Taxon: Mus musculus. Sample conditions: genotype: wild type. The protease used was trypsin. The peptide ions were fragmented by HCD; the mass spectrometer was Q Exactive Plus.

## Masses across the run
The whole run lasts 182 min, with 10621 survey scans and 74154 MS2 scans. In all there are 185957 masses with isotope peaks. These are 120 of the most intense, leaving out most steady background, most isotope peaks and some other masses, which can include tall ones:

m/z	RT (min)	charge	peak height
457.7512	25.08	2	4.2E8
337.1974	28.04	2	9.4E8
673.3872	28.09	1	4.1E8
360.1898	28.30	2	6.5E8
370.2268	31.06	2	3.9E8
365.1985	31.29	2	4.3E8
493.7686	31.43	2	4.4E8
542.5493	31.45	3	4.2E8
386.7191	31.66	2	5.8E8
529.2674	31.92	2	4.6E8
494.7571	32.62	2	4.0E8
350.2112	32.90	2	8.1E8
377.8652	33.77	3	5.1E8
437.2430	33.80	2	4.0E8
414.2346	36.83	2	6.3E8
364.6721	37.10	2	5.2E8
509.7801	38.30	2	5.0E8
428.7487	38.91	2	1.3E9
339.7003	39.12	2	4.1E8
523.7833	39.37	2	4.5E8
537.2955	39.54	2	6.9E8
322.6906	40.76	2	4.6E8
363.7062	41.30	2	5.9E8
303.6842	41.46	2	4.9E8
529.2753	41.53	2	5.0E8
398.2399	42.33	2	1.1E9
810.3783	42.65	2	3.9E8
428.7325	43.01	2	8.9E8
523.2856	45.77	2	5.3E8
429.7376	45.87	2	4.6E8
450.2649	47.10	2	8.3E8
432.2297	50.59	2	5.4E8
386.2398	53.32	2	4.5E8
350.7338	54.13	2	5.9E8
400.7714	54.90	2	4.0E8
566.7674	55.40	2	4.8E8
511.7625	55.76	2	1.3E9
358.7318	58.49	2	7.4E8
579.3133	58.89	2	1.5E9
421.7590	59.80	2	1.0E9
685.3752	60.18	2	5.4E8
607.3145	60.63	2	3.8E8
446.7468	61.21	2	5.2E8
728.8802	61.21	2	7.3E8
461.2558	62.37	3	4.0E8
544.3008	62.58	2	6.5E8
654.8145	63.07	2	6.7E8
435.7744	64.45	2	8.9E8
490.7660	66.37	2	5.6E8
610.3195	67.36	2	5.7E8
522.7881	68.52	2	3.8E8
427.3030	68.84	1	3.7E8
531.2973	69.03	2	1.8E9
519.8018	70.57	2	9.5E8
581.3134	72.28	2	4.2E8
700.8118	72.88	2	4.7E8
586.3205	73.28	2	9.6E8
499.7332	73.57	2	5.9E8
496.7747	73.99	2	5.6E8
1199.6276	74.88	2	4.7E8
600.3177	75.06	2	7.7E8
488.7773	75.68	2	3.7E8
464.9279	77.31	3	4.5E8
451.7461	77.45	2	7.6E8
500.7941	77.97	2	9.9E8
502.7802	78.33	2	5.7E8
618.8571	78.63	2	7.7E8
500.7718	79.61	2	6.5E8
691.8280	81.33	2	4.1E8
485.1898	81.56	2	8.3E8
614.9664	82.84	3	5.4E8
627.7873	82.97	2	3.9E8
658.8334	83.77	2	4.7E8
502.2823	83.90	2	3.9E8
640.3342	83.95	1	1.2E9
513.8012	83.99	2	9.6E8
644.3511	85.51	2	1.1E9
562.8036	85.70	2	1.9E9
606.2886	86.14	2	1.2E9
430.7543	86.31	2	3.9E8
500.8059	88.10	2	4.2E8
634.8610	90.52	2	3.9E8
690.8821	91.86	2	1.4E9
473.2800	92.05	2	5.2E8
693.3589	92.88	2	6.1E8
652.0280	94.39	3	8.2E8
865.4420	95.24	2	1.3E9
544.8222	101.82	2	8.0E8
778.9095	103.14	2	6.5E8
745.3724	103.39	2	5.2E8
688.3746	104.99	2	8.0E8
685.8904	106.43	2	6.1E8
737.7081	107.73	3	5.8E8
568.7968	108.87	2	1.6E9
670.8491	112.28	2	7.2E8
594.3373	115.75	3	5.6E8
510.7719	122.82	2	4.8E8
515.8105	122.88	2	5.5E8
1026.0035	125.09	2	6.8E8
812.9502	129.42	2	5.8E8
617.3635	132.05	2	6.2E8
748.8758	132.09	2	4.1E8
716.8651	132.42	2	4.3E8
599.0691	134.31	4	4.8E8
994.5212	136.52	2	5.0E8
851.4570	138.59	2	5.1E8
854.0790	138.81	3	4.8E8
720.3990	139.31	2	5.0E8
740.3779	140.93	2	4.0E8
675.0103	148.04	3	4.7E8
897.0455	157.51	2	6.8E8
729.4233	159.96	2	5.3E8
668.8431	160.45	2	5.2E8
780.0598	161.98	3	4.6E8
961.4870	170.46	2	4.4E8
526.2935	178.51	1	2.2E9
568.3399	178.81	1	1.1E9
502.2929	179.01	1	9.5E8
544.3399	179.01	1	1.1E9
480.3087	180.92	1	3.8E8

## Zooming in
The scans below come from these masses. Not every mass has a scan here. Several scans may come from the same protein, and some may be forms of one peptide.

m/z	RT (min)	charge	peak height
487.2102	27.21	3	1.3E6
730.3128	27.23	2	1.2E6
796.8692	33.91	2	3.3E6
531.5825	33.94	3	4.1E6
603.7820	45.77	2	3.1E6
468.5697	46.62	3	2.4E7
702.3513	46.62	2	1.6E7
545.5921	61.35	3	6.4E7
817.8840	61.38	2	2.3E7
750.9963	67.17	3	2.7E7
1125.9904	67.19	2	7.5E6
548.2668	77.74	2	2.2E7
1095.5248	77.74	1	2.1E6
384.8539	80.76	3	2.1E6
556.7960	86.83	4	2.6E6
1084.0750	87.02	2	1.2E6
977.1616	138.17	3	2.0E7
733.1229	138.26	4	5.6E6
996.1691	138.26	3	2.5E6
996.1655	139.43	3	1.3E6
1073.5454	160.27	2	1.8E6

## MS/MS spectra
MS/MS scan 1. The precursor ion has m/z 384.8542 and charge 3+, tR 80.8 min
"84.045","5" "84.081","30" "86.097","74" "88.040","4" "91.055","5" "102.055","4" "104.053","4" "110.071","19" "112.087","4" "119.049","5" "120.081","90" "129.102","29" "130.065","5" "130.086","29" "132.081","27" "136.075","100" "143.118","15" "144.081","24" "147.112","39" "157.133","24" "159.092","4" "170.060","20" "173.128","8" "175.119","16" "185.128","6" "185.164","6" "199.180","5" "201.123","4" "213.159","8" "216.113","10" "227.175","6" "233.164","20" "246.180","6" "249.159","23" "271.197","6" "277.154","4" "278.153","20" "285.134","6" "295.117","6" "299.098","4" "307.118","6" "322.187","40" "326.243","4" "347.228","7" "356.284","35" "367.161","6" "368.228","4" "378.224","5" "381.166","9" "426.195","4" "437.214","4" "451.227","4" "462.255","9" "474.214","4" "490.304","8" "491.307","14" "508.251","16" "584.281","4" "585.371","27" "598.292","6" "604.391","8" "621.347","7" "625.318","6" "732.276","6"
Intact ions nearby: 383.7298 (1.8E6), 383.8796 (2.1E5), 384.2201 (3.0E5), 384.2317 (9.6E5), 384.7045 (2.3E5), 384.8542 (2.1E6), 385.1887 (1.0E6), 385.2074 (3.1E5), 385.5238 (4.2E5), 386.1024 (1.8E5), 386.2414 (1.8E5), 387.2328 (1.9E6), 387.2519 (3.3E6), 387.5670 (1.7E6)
Peptide matches:
1) (cam)-WHFYDTVK (tentative)
2) WH(cam)FYDTVK (doubtful)
Positional isomers that this scan does not fully resolve.
From: Succinate dehydrogenase [ubiquinone] flavoprotein subunit, mitochondrial (Sdha, Q8K2B3), if the peptide is right
Assigned peaks (first sequence): immonium K-NH3 (84.081) | immonium D (88.040) | immonium H (110.071) | immonium F (120.081) | y1-H2O (129.102) | y1-NH3 (130.086) | immonium Y (136.075) | y1 (147.112) | immonium W (159.092) | a1 (216.113) | y2 (246.180) | y3 (347.228) | b2 (381.166) | y4 (462.255) | y5 (625.318)

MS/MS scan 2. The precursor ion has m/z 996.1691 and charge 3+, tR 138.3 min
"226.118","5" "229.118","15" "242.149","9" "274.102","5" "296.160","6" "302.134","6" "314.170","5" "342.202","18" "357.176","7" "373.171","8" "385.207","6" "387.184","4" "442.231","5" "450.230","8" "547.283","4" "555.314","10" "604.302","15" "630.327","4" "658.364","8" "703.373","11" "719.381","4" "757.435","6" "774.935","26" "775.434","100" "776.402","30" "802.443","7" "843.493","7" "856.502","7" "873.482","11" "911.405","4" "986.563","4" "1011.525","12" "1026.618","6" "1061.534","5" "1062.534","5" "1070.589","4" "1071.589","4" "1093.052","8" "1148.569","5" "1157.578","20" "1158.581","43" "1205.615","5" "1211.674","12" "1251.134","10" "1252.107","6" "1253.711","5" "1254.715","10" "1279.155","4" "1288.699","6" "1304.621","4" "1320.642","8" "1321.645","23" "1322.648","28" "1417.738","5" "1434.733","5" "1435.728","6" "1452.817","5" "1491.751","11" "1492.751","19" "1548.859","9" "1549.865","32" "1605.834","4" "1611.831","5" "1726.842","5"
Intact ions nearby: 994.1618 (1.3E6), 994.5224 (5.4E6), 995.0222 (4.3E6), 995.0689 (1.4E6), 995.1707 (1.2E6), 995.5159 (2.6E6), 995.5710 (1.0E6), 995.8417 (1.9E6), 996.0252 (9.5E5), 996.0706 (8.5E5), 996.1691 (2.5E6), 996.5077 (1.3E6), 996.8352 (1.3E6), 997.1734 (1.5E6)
Peptide matches:
1) VSDAISTQYPVVDH(cam)EFDAVVVGAGGAGLR (fairly confident)
From: Succinate dehydrogenase [ubiquinone] flavoprotein subunit, mitochondrial (Sdha, Q8K2B3)
Assigned peaks: b3 (302.134) | b4 (373.171) | y8 (658.364) | y9 (757.435) | y10 (856.502) | y20++ (1011.525) | y12 (1026.618) | y21++ (1093.052) | y22-NH3++ (1148.569) | y24++ (1251.134) | y14 (1288.699) | b26++ (1321.645) | y15 (1417.738) | y28-NH3++ (1435.728) | y16 (1611.831) | y17 (1726.842)

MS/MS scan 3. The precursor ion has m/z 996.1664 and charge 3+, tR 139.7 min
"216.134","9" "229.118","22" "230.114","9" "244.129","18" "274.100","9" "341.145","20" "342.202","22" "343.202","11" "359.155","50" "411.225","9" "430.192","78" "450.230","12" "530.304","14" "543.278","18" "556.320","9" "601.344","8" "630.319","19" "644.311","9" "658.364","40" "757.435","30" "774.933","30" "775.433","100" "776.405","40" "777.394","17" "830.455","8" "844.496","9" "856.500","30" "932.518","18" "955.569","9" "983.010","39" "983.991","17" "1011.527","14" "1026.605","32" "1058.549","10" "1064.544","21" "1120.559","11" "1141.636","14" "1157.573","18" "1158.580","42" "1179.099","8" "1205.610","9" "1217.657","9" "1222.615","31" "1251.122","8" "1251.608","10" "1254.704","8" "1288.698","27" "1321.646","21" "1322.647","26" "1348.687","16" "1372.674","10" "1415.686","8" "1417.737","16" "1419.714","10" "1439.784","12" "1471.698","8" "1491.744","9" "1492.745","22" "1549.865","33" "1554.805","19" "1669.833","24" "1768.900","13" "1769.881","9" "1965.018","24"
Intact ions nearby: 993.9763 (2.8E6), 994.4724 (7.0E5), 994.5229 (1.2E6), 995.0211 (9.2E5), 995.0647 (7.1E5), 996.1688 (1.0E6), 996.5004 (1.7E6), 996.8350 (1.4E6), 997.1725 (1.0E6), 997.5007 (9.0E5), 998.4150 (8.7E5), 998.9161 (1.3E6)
The same precursor as scan 2. A modification may sit on another residue here, which would move the fragments between the two sites. Recurring here: that scan's b26++, y8, y9, y10, y12, y14 and y15.
Peptide matches:
1) (cam)-VSDAISTQYPVVDHEFDAVVVGAGGAGLR (leaning)
From: Succinate dehydrogenase [ubiquinone] flavoprotein subunit, mitochondrial (Sdha, Q8K2B3), if the peptide is right
Assigned peaks: a2 (216.134) | internal-TQ (230.114) | b2 (244.129) | b3-H2O (341.145) | b3 (359.155) | internal-PVVD (411.225) | b4 (430.192) | y6 (530.304) | b5 (543.278) | y7 (601.344) | y8 (658.364) | y9 (757.435) | y10 (856.500) | y11 (955.569) | y20++ (983.010) | y12 (1026.605) | y21++ (1064.544) | y13 (1141.636) | y23++ (1179.099) | y24++ (1222.615) | y14 (1288.698) | b26++ (1321.646) | y15 (1417.737) | y16 (1554.805) | y17 (1669.833) | y18 (1768.900) | y20 (1965.018)

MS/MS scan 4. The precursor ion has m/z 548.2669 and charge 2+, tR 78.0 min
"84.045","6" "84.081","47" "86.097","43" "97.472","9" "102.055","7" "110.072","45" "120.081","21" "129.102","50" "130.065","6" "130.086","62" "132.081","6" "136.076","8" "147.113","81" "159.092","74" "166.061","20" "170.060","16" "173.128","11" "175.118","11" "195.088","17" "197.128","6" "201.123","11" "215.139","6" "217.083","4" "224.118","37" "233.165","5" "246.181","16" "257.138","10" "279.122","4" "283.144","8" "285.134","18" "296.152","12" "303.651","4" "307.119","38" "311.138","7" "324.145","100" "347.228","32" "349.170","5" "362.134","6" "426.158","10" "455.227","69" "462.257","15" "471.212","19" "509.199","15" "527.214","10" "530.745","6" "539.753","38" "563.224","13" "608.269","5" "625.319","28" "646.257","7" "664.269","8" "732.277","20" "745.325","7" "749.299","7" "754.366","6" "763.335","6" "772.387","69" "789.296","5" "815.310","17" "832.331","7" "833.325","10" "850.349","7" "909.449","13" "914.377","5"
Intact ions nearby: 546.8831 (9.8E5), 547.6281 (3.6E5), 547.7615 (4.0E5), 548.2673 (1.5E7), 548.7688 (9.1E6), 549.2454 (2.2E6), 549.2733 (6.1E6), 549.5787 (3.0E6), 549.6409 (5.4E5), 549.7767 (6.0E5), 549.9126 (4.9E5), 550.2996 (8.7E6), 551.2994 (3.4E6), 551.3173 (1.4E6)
Peptide matches:
1) WHFYDTVK (confident)
From: Succinate dehydrogenase [ubiquinone] flavoprotein subunit, mitochondrial (Sdha, Q8K2B3)
Assigned peaks: immonium K-NH3 (84.081) | immonium H (110.072) | immonium F (120.081) | y1-H2O (129.102) | y1-NH3 (130.086) | immonium Y (136.076) | y1 (147.113) | immonium W (159.092) | internal-TV-CO (173.128) | internal-TV (201.123) | internal-DT (217.083) | y2 (246.181) | internal-HF-CO (257.138) | internal-FY-CO (283.144) | internal-HF (285.134) | a2 (296.152) | internal-FY (311.138) | b2 (324.145) | y3 (347.228) | y7++ (455.227) | y4 (462.257) | b3 (471.212) | internal-FYDT (527.214) | p-NH3++ (539.753) | internal-HFYD (563.224) | y5 (625.319) | b5 (749.299) | y6 (772.387) | b6-H2O (832.331) | b6 (850.349) | y7 (909.449)

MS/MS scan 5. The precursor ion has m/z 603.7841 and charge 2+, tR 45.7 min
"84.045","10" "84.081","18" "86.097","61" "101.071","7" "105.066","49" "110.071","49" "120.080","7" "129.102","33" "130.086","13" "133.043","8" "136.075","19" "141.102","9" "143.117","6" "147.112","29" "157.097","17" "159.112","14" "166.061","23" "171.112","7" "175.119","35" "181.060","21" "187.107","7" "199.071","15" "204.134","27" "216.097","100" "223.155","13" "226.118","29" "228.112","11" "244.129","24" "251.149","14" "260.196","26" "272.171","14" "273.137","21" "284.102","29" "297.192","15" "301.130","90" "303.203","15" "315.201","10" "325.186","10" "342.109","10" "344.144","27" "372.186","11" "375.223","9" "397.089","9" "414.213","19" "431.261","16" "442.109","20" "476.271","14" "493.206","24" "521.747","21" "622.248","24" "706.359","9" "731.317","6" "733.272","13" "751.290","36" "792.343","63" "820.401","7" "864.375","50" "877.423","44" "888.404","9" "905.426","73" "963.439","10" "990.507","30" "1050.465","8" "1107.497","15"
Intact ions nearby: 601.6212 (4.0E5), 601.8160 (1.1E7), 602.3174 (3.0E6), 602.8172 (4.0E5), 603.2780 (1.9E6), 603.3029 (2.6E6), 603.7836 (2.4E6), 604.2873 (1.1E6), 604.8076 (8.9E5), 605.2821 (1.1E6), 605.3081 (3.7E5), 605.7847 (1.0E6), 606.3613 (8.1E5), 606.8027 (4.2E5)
Peptide matches:
1) VGSVLQ(deam)EGC(cam)EK (confident)
From: Succinate dehydrogenase [ubiquinone] flavoprotein subunit, mitochondrial (Sdha, Q8K2B3)
Assigned peaks: immonium E-H2O (84.045) | immonium K-NH3 (84.081) | immonium L/I (86.097) | a2 (129.102) | y1-NH3 (130.086) | immonium C(cam) (133.043) | y1 (147.112) | b2 (157.097) | b3-H2O (226.118) | b3 (244.129) | b4-H2O (325.186) | y4 (493.206) | y5 (622.248) | y6 (751.290) | y7 (864.375) | y8 (963.439) | y9 (1050.465) | y10 (1107.497)

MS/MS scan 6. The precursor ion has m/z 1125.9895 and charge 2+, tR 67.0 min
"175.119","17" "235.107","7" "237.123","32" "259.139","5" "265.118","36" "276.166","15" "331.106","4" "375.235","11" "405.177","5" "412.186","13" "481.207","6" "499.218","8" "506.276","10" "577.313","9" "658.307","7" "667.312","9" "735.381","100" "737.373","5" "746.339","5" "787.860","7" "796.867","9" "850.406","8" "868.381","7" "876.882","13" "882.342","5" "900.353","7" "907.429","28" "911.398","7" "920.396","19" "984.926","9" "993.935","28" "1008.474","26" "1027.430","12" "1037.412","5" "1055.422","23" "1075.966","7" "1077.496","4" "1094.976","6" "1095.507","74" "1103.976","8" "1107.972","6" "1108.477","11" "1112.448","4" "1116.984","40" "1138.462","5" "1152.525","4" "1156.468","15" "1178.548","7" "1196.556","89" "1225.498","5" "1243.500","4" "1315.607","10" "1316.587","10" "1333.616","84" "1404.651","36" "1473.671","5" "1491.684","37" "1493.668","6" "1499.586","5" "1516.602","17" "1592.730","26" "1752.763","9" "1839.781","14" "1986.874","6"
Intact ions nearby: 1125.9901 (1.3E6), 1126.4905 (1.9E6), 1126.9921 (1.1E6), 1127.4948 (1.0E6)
Peptide matches:
1) TYFSC(cam)TSAHTSTGDGTAMVTR (confident)
From: Succinate dehydrogenase [ubiquinone] flavoprotein subunit, mitochondrial (Sdha, Q8K2B3)
Assigned peaks: y1 (175.119) | internal-FS (235.107) | a2 (237.123) | y2-NH3 (259.139) | b2 (265.118) | y2 (276.166) | y3 (375.235) | b3 (412.186) | b4-H2O (481.207) | b4 (499.218) | y4 (506.276) | y5 (577.313) | y13-H2O++ (658.307) | y13++ (667.312) | y7 (735.381) | y15++ (746.339) | y16-H2O++ (787.860) | y16++ (796.867) | y8 (850.406) | y17++ (876.882) | b8-H2O (900.353) | y9 (907.429) | y18-H2O++ (911.398) | y18++ (920.396) | y19-H2O++ (984.926) | y19++ (993.935) | y10 (1008.474) | a9 (1027.430) | b9-H2O (1037.412) | b9 (1055.422) | y11-H2O (1077.496) | y11 (1095.507) | p-H2O++ (1116.984) | b10-H2O (1138.462) | b10 (1156.468) | y12-H2O (1178.548) | y12 (1196.556) | b11-H2O (1225.498) | b11 (1243.500) | y13-H2O (1315.607) | y13-NH3 (1316.587) | y13 (1333.616) | y14 (1404.651) | y15-H2O (1473.671) | y15 (1491.684) | b14 (1516.602) | y16 (1592.730) | y17 (1752.763) | y18 (1839.781) | y19 (1986.874)

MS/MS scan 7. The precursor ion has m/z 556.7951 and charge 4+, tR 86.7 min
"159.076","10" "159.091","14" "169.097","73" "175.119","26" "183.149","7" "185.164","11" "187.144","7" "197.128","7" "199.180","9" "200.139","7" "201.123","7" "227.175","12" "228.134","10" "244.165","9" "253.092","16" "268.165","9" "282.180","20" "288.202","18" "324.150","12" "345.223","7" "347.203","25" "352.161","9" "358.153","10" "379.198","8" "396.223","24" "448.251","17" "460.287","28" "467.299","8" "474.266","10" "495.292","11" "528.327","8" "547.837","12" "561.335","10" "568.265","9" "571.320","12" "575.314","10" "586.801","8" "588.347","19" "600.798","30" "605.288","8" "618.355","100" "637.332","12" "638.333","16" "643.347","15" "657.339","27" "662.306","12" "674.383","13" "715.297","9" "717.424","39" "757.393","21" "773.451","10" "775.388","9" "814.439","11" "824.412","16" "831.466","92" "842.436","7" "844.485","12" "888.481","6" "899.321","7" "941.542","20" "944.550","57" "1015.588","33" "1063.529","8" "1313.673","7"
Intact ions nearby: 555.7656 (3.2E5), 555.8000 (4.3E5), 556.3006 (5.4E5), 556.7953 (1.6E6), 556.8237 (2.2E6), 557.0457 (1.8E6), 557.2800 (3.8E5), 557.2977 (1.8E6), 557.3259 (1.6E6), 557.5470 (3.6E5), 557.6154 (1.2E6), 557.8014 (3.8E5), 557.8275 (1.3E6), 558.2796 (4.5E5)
Peptide matches:
1) DHVYLQLH(cam)HLPPEQLATR (tentative)
2) DHVYLQLHH(cam)LPPEQLATR (doubtful)
Positional isomers that this scan does not fully resolve.
From: Succinate dehydrogenase [ubiquinone] flavoprotein subunit, mitochondrial (Sdha, Q8K2B3), if the peptide is right
Assigned peaks (first sequence): y1 (175.119) | b2 (253.092) | y3 (347.203) | b3 (352.161) | y4 (460.287) | y5-NH3 (571.320) | y5 (588.347) | b9++ (600.798) | b10++ (657.339) | y7 (814.439) | b8 (1063.529) | b10 (1313.673)

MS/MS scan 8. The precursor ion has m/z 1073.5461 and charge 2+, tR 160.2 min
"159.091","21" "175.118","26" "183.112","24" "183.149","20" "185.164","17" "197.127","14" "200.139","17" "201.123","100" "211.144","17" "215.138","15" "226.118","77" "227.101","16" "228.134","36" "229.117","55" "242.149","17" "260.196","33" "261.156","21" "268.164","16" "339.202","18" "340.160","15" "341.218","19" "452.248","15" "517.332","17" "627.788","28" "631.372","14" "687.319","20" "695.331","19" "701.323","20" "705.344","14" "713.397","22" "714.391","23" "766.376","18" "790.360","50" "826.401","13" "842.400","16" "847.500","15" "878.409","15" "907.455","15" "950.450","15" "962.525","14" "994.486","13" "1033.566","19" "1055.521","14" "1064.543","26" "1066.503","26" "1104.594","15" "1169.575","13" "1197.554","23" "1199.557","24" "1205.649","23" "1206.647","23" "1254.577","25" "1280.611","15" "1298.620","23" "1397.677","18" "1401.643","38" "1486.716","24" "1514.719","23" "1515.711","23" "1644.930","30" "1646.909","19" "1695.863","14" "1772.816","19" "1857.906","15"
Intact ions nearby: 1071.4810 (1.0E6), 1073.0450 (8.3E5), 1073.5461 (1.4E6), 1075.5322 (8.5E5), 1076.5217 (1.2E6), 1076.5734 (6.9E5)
Peptide matches:
1) RHFFSDYLMGFINSGILK via the M+1 peak (confident)
From: Lymphocyte antigen 6H (Ly6h, Q9WUC3)
Assigned peaks: y2 (260.196) | y5 (517.332) | b10++ (627.788) | y6 (631.372) | b11++ (701.323) | b6 (790.360) | b15-NH3++ (878.409) | p-NH3++ (1064.543) | b8 (1066.503) | b9 (1197.554) | b10 (1254.577) | b11 (1401.643) | a12 (1486.716) | b12 (1514.719) | b12 isotope (1515.711) | b15 (1772.816)

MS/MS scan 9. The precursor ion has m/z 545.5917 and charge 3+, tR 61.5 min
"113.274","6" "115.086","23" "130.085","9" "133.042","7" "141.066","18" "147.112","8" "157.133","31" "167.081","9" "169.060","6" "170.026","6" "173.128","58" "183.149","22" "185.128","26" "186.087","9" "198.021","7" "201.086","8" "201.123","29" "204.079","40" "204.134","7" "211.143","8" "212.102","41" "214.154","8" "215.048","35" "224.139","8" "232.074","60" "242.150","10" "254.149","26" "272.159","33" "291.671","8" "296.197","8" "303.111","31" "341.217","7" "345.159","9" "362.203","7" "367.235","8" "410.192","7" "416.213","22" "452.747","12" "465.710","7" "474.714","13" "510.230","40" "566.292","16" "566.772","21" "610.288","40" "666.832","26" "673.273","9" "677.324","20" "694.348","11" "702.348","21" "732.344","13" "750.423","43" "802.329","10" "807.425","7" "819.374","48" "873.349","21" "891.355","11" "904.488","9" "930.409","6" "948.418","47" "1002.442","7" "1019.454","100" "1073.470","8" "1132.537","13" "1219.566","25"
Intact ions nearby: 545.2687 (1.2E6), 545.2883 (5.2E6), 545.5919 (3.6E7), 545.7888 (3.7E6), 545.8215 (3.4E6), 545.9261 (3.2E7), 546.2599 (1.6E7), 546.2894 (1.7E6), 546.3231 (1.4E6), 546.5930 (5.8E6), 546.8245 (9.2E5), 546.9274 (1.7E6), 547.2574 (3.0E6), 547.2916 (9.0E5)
Peptide matches:
1) AC(cam)ALSIAESC(cam)RPGDK (confident)
From: Succinate dehydrogenase [ubiquinone] flavoprotein subunit, mitochondrial (Sdha, Q8K2B3)
Assigned peaks: y1-NH3 (130.085) | immonium C(cam) (133.042) | y1 (147.112) | internal-AL-CO (157.133) | internal-LS-CO (173.128) | internal-AL (185.128) | internal-AE (201.086) | internal-LS (201.123) | a2 (204.079) | b2 (232.074) | internal-ALS-H2O (254.149) | internal-ALS (272.159) | b3 (303.111) | internal-C(cam)AL (345.159) | y7++ (410.192) | y4 (416.213) | y8-H2O++ (465.710) | y8++ (474.714) | y9++ (510.230) | y10++ (566.772) | y12++ (666.832) | y13++ (702.348) | y6 (732.344) | y7 (819.374) | y8-H2O (930.409) | y8 (948.418) | y9 (1019.454) | y10 (1132.537)

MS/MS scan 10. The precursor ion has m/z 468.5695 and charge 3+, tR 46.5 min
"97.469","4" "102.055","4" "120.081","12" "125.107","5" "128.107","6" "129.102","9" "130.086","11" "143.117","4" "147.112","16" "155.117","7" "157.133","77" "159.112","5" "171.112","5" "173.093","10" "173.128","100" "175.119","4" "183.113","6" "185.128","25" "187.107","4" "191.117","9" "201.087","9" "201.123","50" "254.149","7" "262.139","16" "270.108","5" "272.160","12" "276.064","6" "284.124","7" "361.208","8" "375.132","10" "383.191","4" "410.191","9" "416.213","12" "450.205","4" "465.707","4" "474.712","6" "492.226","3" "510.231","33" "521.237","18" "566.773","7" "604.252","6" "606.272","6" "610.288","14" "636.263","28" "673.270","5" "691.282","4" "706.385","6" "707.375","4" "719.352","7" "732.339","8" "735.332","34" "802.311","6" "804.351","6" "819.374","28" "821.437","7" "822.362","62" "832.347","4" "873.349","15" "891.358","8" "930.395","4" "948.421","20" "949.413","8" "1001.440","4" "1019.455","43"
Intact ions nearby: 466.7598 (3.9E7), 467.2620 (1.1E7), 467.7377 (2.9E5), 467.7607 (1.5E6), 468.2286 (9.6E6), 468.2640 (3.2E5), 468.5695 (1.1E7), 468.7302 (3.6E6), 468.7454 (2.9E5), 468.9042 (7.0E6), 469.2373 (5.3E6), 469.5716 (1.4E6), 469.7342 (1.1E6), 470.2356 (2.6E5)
Against scan 9, the neutral mass is about 231.07 Da lighter. Recurring here: that scan's y6, y7, y7++, y8, y8++, y9, y9++ and y10++.
Peptide matches:
1) ALSIAESC(cam)RPGDK (confident)
From: Succinate dehydrogenase [ubiquinone] flavoprotein subunit, mitochondrial (Sdha, Q8K2B3)
Assigned peaks: immonium E (102.055) | y1-H2O (129.102) | y1-NH3 (130.086) | y1 (147.112) | a2 (157.133) | internal-AE-CO (173.093) | internal-LS-CO (173.128) | internal-LS-H2O (183.113) | b2 (185.128) | internal-AE (201.087) | internal-LS (201.123) | b3-H2O (254.149) | y2 (262.139) | internal-PGD (270.108) | b3 (272.160) | y7++ (410.191) | y4 (416.213) | y8-H2O++ (465.707) | y8++ (474.712) | y9++ (510.231) | y10++ (566.773) | y11++ (610.288) | y6 (732.339) | y7 (819.374) | y8 (948.421) | y9-H2O (1001.440) | y9 (1019.455)

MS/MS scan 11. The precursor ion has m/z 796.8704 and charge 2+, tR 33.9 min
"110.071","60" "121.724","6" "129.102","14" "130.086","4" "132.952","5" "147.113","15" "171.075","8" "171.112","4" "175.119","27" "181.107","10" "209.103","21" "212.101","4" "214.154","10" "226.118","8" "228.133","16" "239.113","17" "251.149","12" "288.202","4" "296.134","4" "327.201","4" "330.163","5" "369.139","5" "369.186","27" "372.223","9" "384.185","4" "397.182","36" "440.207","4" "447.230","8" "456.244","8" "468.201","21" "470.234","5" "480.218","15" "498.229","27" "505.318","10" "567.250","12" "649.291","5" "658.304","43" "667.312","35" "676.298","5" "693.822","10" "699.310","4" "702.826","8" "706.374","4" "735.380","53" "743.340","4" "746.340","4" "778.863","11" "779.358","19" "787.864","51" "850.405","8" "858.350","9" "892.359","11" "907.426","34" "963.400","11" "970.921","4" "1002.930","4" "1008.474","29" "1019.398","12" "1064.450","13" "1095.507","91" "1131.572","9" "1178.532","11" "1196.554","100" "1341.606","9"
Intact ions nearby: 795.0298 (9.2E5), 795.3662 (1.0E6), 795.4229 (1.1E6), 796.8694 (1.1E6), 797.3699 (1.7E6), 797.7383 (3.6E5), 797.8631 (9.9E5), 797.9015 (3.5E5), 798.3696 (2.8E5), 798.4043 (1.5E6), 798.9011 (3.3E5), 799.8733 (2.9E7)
Against scan 6, the neutral mass is about 658.24 Da lighter. Recurring here: scan 6's y7, y8, y9, y10, y11, y12, y13++ and y15++. Moved by the same mass: that scan's b9 to 397.182 (b4 here), b10 to 498.229 (b5 here), b14 to 858.350 (b9 here).
Peptide matches:
1) TSAHTSTGDGTAMVTR (confident)
From: Succinate dehydrogenase [ubiquinone] flavoprotein subunit, mitochondrial (Sdha, Q8K2B3)
Assigned peaks: immonium H (110.071) | b2-H2O (171.075) | y1 (175.119) | internal-AH-CO (181.107) | internal-AH (209.103) | internal-HT (239.113) | internal-SAH (296.134) | a4 (369.186) | b4 (397.182) | a5 (470.234) | b5-H2O (480.218) | b5 (498.229) | b6-H2O (567.250) | y13-H2O++ (658.304) | y13++ (667.312) | y14-H2O++ (693.822) | y14++ (702.826) | y7 (735.380) | y15++ (746.340) | p-H2O++ (787.864) | y8 (850.405) | b9 (858.350) | y9 (907.426) | y10 (1008.474) | y11 (1095.507) | y12-H2O (1178.532) | y12 (1196.554)

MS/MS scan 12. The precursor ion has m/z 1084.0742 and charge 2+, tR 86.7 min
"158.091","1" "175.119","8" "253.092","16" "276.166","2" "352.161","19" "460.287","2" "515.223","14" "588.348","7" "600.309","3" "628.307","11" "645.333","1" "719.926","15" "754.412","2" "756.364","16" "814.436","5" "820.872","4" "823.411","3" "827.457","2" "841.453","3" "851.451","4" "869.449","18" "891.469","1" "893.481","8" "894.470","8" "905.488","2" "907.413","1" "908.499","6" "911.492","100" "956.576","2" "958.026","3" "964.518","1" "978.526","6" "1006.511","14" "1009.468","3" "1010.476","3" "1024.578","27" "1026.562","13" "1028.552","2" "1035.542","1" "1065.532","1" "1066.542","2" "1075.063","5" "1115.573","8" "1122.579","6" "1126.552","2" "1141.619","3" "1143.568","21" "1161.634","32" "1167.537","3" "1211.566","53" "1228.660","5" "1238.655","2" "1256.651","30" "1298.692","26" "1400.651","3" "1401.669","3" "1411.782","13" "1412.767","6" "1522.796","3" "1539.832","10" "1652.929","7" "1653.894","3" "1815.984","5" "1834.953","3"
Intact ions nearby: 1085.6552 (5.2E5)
Peptide matches:
1) DHVYLQLHHLPPEQLATR (confident)
From: Succinate dehydrogenase [ubiquinone] flavoprotein subunit, mitochondrial (Sdha, Q8K2B3)
Assigned peaks: y1-NH3 (158.091) | y1 (175.119) | b2 (253.092) | y2 (276.166) | b3 (352.161) | y4 (460.287) | b4 (515.223) | y5 (588.348) | a5 (600.309) | b5 (628.307) | b6 (756.364) | y7 (814.436) | a7 (841.453) | b7 (869.449) | y8-H2O (893.481) | y8-NH3 (894.470) | y15++ (908.499) | y8 (911.492) | y16++ (958.026) | b8 (1006.511) | y9 (1024.578) | y17++ (1026.562) | p-H2O++ (1075.063) | a9 (1115.573) | b9 (1143.568) | y10 (1161.634) | a10 (1228.660) | b10 (1256.651) | y11 (1298.692) | y12 (1411.782) | y13-NH3 (1522.796) | y13 (1539.832) | y14 (1652.929) | y15 (1815.984)

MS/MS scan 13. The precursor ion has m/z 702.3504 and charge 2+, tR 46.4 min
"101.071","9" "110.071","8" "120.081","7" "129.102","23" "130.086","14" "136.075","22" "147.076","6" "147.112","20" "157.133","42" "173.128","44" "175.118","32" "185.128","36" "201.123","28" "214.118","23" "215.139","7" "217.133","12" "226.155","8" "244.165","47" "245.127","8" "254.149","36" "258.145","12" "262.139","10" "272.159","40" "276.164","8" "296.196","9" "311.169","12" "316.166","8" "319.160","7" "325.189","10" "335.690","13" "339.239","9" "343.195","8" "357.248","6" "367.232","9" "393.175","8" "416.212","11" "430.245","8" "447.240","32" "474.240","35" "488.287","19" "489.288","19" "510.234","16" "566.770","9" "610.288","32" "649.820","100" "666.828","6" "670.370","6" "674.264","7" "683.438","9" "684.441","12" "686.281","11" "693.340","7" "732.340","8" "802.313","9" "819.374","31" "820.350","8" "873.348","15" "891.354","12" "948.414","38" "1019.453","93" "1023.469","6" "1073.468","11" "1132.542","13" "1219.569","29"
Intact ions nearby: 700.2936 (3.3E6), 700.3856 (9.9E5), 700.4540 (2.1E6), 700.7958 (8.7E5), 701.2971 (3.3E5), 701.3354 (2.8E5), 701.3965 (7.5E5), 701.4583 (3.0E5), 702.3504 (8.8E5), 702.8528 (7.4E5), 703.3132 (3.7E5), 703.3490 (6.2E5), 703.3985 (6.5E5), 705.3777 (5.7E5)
Same neutral mass as scan 10, at another charge and at about the same time. Shared peaks include scan 10's y4, y6, y7, y8, y9, y9++, y10++ and y11++.
Peptide matches:
1) ALSIAESC(cam)RPGDK (confident)
From: Succinate dehydrogenase [ubiquinone] flavoprotein subunit, mitochondrial (Sdha, Q8K2B3)
Assigned peaks: y1-H2O (129.102) | y1-NH3 (130.086) | y1 (147.112) | a2 (157.133) | internal-LS-CO (173.128) | b2 (185.128) | internal-LS (201.123) | a3 (244.165) | b3-H2O (254.149) | y2 (262.139) | b3 (272.159) | y3 (319.160) | b4-H2O (367.232) | y4 (416.212) | y9++ (510.234) | y10++ (566.770) | y11++ (610.288) | y12++ (666.828) | p-H2O++ (693.340) | y6 (732.340) | y7 (819.374) | y8 (948.414) | y9 (1019.453) | y10 (1132.542) | y11 (1219.569)

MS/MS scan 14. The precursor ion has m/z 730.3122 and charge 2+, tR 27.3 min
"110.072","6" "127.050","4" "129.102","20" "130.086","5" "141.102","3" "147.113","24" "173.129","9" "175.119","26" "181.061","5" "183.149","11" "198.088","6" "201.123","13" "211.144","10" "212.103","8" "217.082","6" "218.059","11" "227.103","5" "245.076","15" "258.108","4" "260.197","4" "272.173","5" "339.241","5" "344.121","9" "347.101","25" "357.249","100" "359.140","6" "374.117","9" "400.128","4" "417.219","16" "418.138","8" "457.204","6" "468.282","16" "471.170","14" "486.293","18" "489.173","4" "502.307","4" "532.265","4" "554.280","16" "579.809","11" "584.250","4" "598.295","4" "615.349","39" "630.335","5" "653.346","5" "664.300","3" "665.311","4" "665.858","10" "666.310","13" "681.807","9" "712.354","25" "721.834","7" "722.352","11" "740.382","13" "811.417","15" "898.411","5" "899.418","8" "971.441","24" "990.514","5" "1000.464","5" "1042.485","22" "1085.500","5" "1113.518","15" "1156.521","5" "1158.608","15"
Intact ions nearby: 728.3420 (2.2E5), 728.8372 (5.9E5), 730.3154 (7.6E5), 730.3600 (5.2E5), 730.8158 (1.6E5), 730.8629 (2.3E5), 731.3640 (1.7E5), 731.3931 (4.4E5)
Peptide matches:
1) C(cam)GEAAC(cam)ASVHGANR (confident)
From: Succinate dehydrogenase [ubiquinone] flavoprotein subunit, mitochondrial (Sdha, Q8K2B3)
Assigned peaks: immonium H (110.072) | y1 (175.119) | b2 (218.059) | internal-GEA (258.108) | b3 (347.101) | b4-H2O (400.128) | y4 (417.219) | b4 (418.138) | b5-H2O (471.170) | b5 (489.173) | y5 (554.280) | y6 (653.346) | y7 (740.382) | y8 (811.417) | y9 (971.441) | y10 (1042.485) | y11 (1113.518)

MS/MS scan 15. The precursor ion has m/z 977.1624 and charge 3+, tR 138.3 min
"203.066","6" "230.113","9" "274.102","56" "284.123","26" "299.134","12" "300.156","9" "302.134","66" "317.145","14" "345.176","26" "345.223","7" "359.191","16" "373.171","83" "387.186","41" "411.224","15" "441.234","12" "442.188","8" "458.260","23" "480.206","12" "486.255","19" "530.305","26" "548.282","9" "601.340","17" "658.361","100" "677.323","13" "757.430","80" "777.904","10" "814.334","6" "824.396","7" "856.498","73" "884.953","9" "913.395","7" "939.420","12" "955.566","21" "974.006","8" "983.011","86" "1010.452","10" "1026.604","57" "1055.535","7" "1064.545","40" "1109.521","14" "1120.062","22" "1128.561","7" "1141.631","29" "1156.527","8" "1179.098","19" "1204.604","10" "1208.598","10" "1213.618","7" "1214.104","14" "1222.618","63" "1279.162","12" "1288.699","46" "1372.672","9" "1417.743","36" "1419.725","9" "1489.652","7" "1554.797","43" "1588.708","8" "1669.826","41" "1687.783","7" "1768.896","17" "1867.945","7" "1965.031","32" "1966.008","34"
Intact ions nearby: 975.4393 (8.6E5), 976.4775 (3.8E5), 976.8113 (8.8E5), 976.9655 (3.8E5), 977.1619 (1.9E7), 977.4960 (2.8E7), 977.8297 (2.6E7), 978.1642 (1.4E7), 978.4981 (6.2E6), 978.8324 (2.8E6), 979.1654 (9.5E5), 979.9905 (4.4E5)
Against scan 2, the neutral mass is about 57.02 Da lighter. The peaks in common include that scan's b3, b4, y8, y9, y10, y12, y14 and y15. Moved by the same mass, divided by the ion's charge: that scan's y16 to 1554.797, y17 to 1669.826, y20++ to 983.011, y21++ to 1064.545, y24++ to 1222.618.
Peptide matches:
1) VSDAISTQYPVVDHEFDAVVVGAGGAGLR (confident)
From: Succinate dehydrogenase [ubiquinone] flavoprotein subunit, mitochondrial (Sdha, Q8K2B3)
Assigned peaks: internal-SD (203.066) | internal-TQ (230.113) | internal-SDA (274.102) | b3-H2O (284.123) | internal-STQ-H2O (299.134) | internal-DAI (300.156) | b3 (302.134) | internal-STQ (317.145) | a4 (345.176) | y3 (345.223) | b4 (373.171) | internal-SDAI (387.186) | internal-PVVD (411.224) | a5 (458.260) | internal-STQY (480.206) | b5 (486.255) | y6 (530.305) | internal-PVVDH (548.282) | y7 (601.340) | y8 (658.361) | internal-PVVDHE (677.323) | y9 (757.430) | y16++ (777.904) | y10 (856.498) | y18++ (884.953) | y11 (955.566) | y20-H2O++ (974.006) | y20++ (983.011) | y12 (1026.604) | y21-H2O++ (1055.535) | y21++ (1064.545) | y22-NH3++ (1120.062) | y13 (1141.631) | y23++ (1179.098) | y24-H2O++ (1213.618) | y24-NH3++ (1214.104) | y24++ (1222.618) | y25++ (1279.162) | y14 (1288.699) | y15 (1417.743) | y16 (1554.797) | y17 (1669.826) | y18 (1768.896) | y20 (1965.031)

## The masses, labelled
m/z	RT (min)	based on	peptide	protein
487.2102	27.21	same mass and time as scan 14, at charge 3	C(cam)GEAAC(cam)ASVHGANR	Sdha
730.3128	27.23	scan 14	C(cam)GEAAC(cam)ASVHGANR	Sdha
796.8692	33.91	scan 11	TSAHTSTGDGTAMVTR	Sdha
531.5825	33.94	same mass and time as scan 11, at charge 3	TSAHTSTGDGTAMVTR	Sdha
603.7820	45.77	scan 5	VGSVLQ(deam)EGC(cam)EK	Sdha
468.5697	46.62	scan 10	ALSIAESC(cam)RPGDK	Sdha
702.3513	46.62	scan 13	ALSIAESC(cam)RPGDK	Sdha
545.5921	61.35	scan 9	AC(cam)ALSIAESC(cam)RPGDK	Sdha
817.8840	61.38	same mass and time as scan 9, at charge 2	AC(cam)ALSIAESC(cam)RPGDK	Sdha
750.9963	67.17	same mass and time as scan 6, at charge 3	TYFSC(cam)TSAHTSTGDGTAMVTR	Sdha
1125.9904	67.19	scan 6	TYFSC(cam)TSAHTSTGDGTAMVTR	Sdha
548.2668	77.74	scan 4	WHFYDTVK	Sdha
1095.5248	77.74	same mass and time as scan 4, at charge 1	WHFYDTVK	Sdha
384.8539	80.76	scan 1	(cam)-WHFYDTVK (uncertain)	Sdha, if the peptide is right
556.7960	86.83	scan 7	DHVYLQLH(cam)HLPPEQLATR (uncertain)	Sdha, if the peptide is right
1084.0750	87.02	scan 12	DHVYLQLHHLPPEQLATR	Sdha
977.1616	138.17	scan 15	VSDAISTQYPVVDHEFDAVVVGAGGAGLR	Sdha
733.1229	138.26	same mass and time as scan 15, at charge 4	VSDAISTQYPVVDHEFDAVVVGAGGAGLR	Sdha
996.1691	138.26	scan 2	VSDAISTQYPVVDH(cam)EFDAVVVGAGGAGLR	Sdha
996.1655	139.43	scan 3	(cam)-VSDAISTQYPVVDHEFDAVVVGAGGAGLR (uncertain)	Sdha, if the peptide is right
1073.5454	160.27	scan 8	RHFFSDYLMGFINSGILK via the M+1 peak	Ly6h

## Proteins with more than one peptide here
- Scans 2, 4, 5, 6, 9, 10, 11, 12, 13, 14 and 15: 9 peptides of Succinate dehydrogenase [ubiquinone] flavoprotein subunit, mitochondrial (Sdha, Q8K2B3). These scans cover residues 47-75, 121-128, 262-282, 362-379, 438-451, 466-480 and 528-538 of its 664 residues. Scans 1, 3 and 7 may belong here too.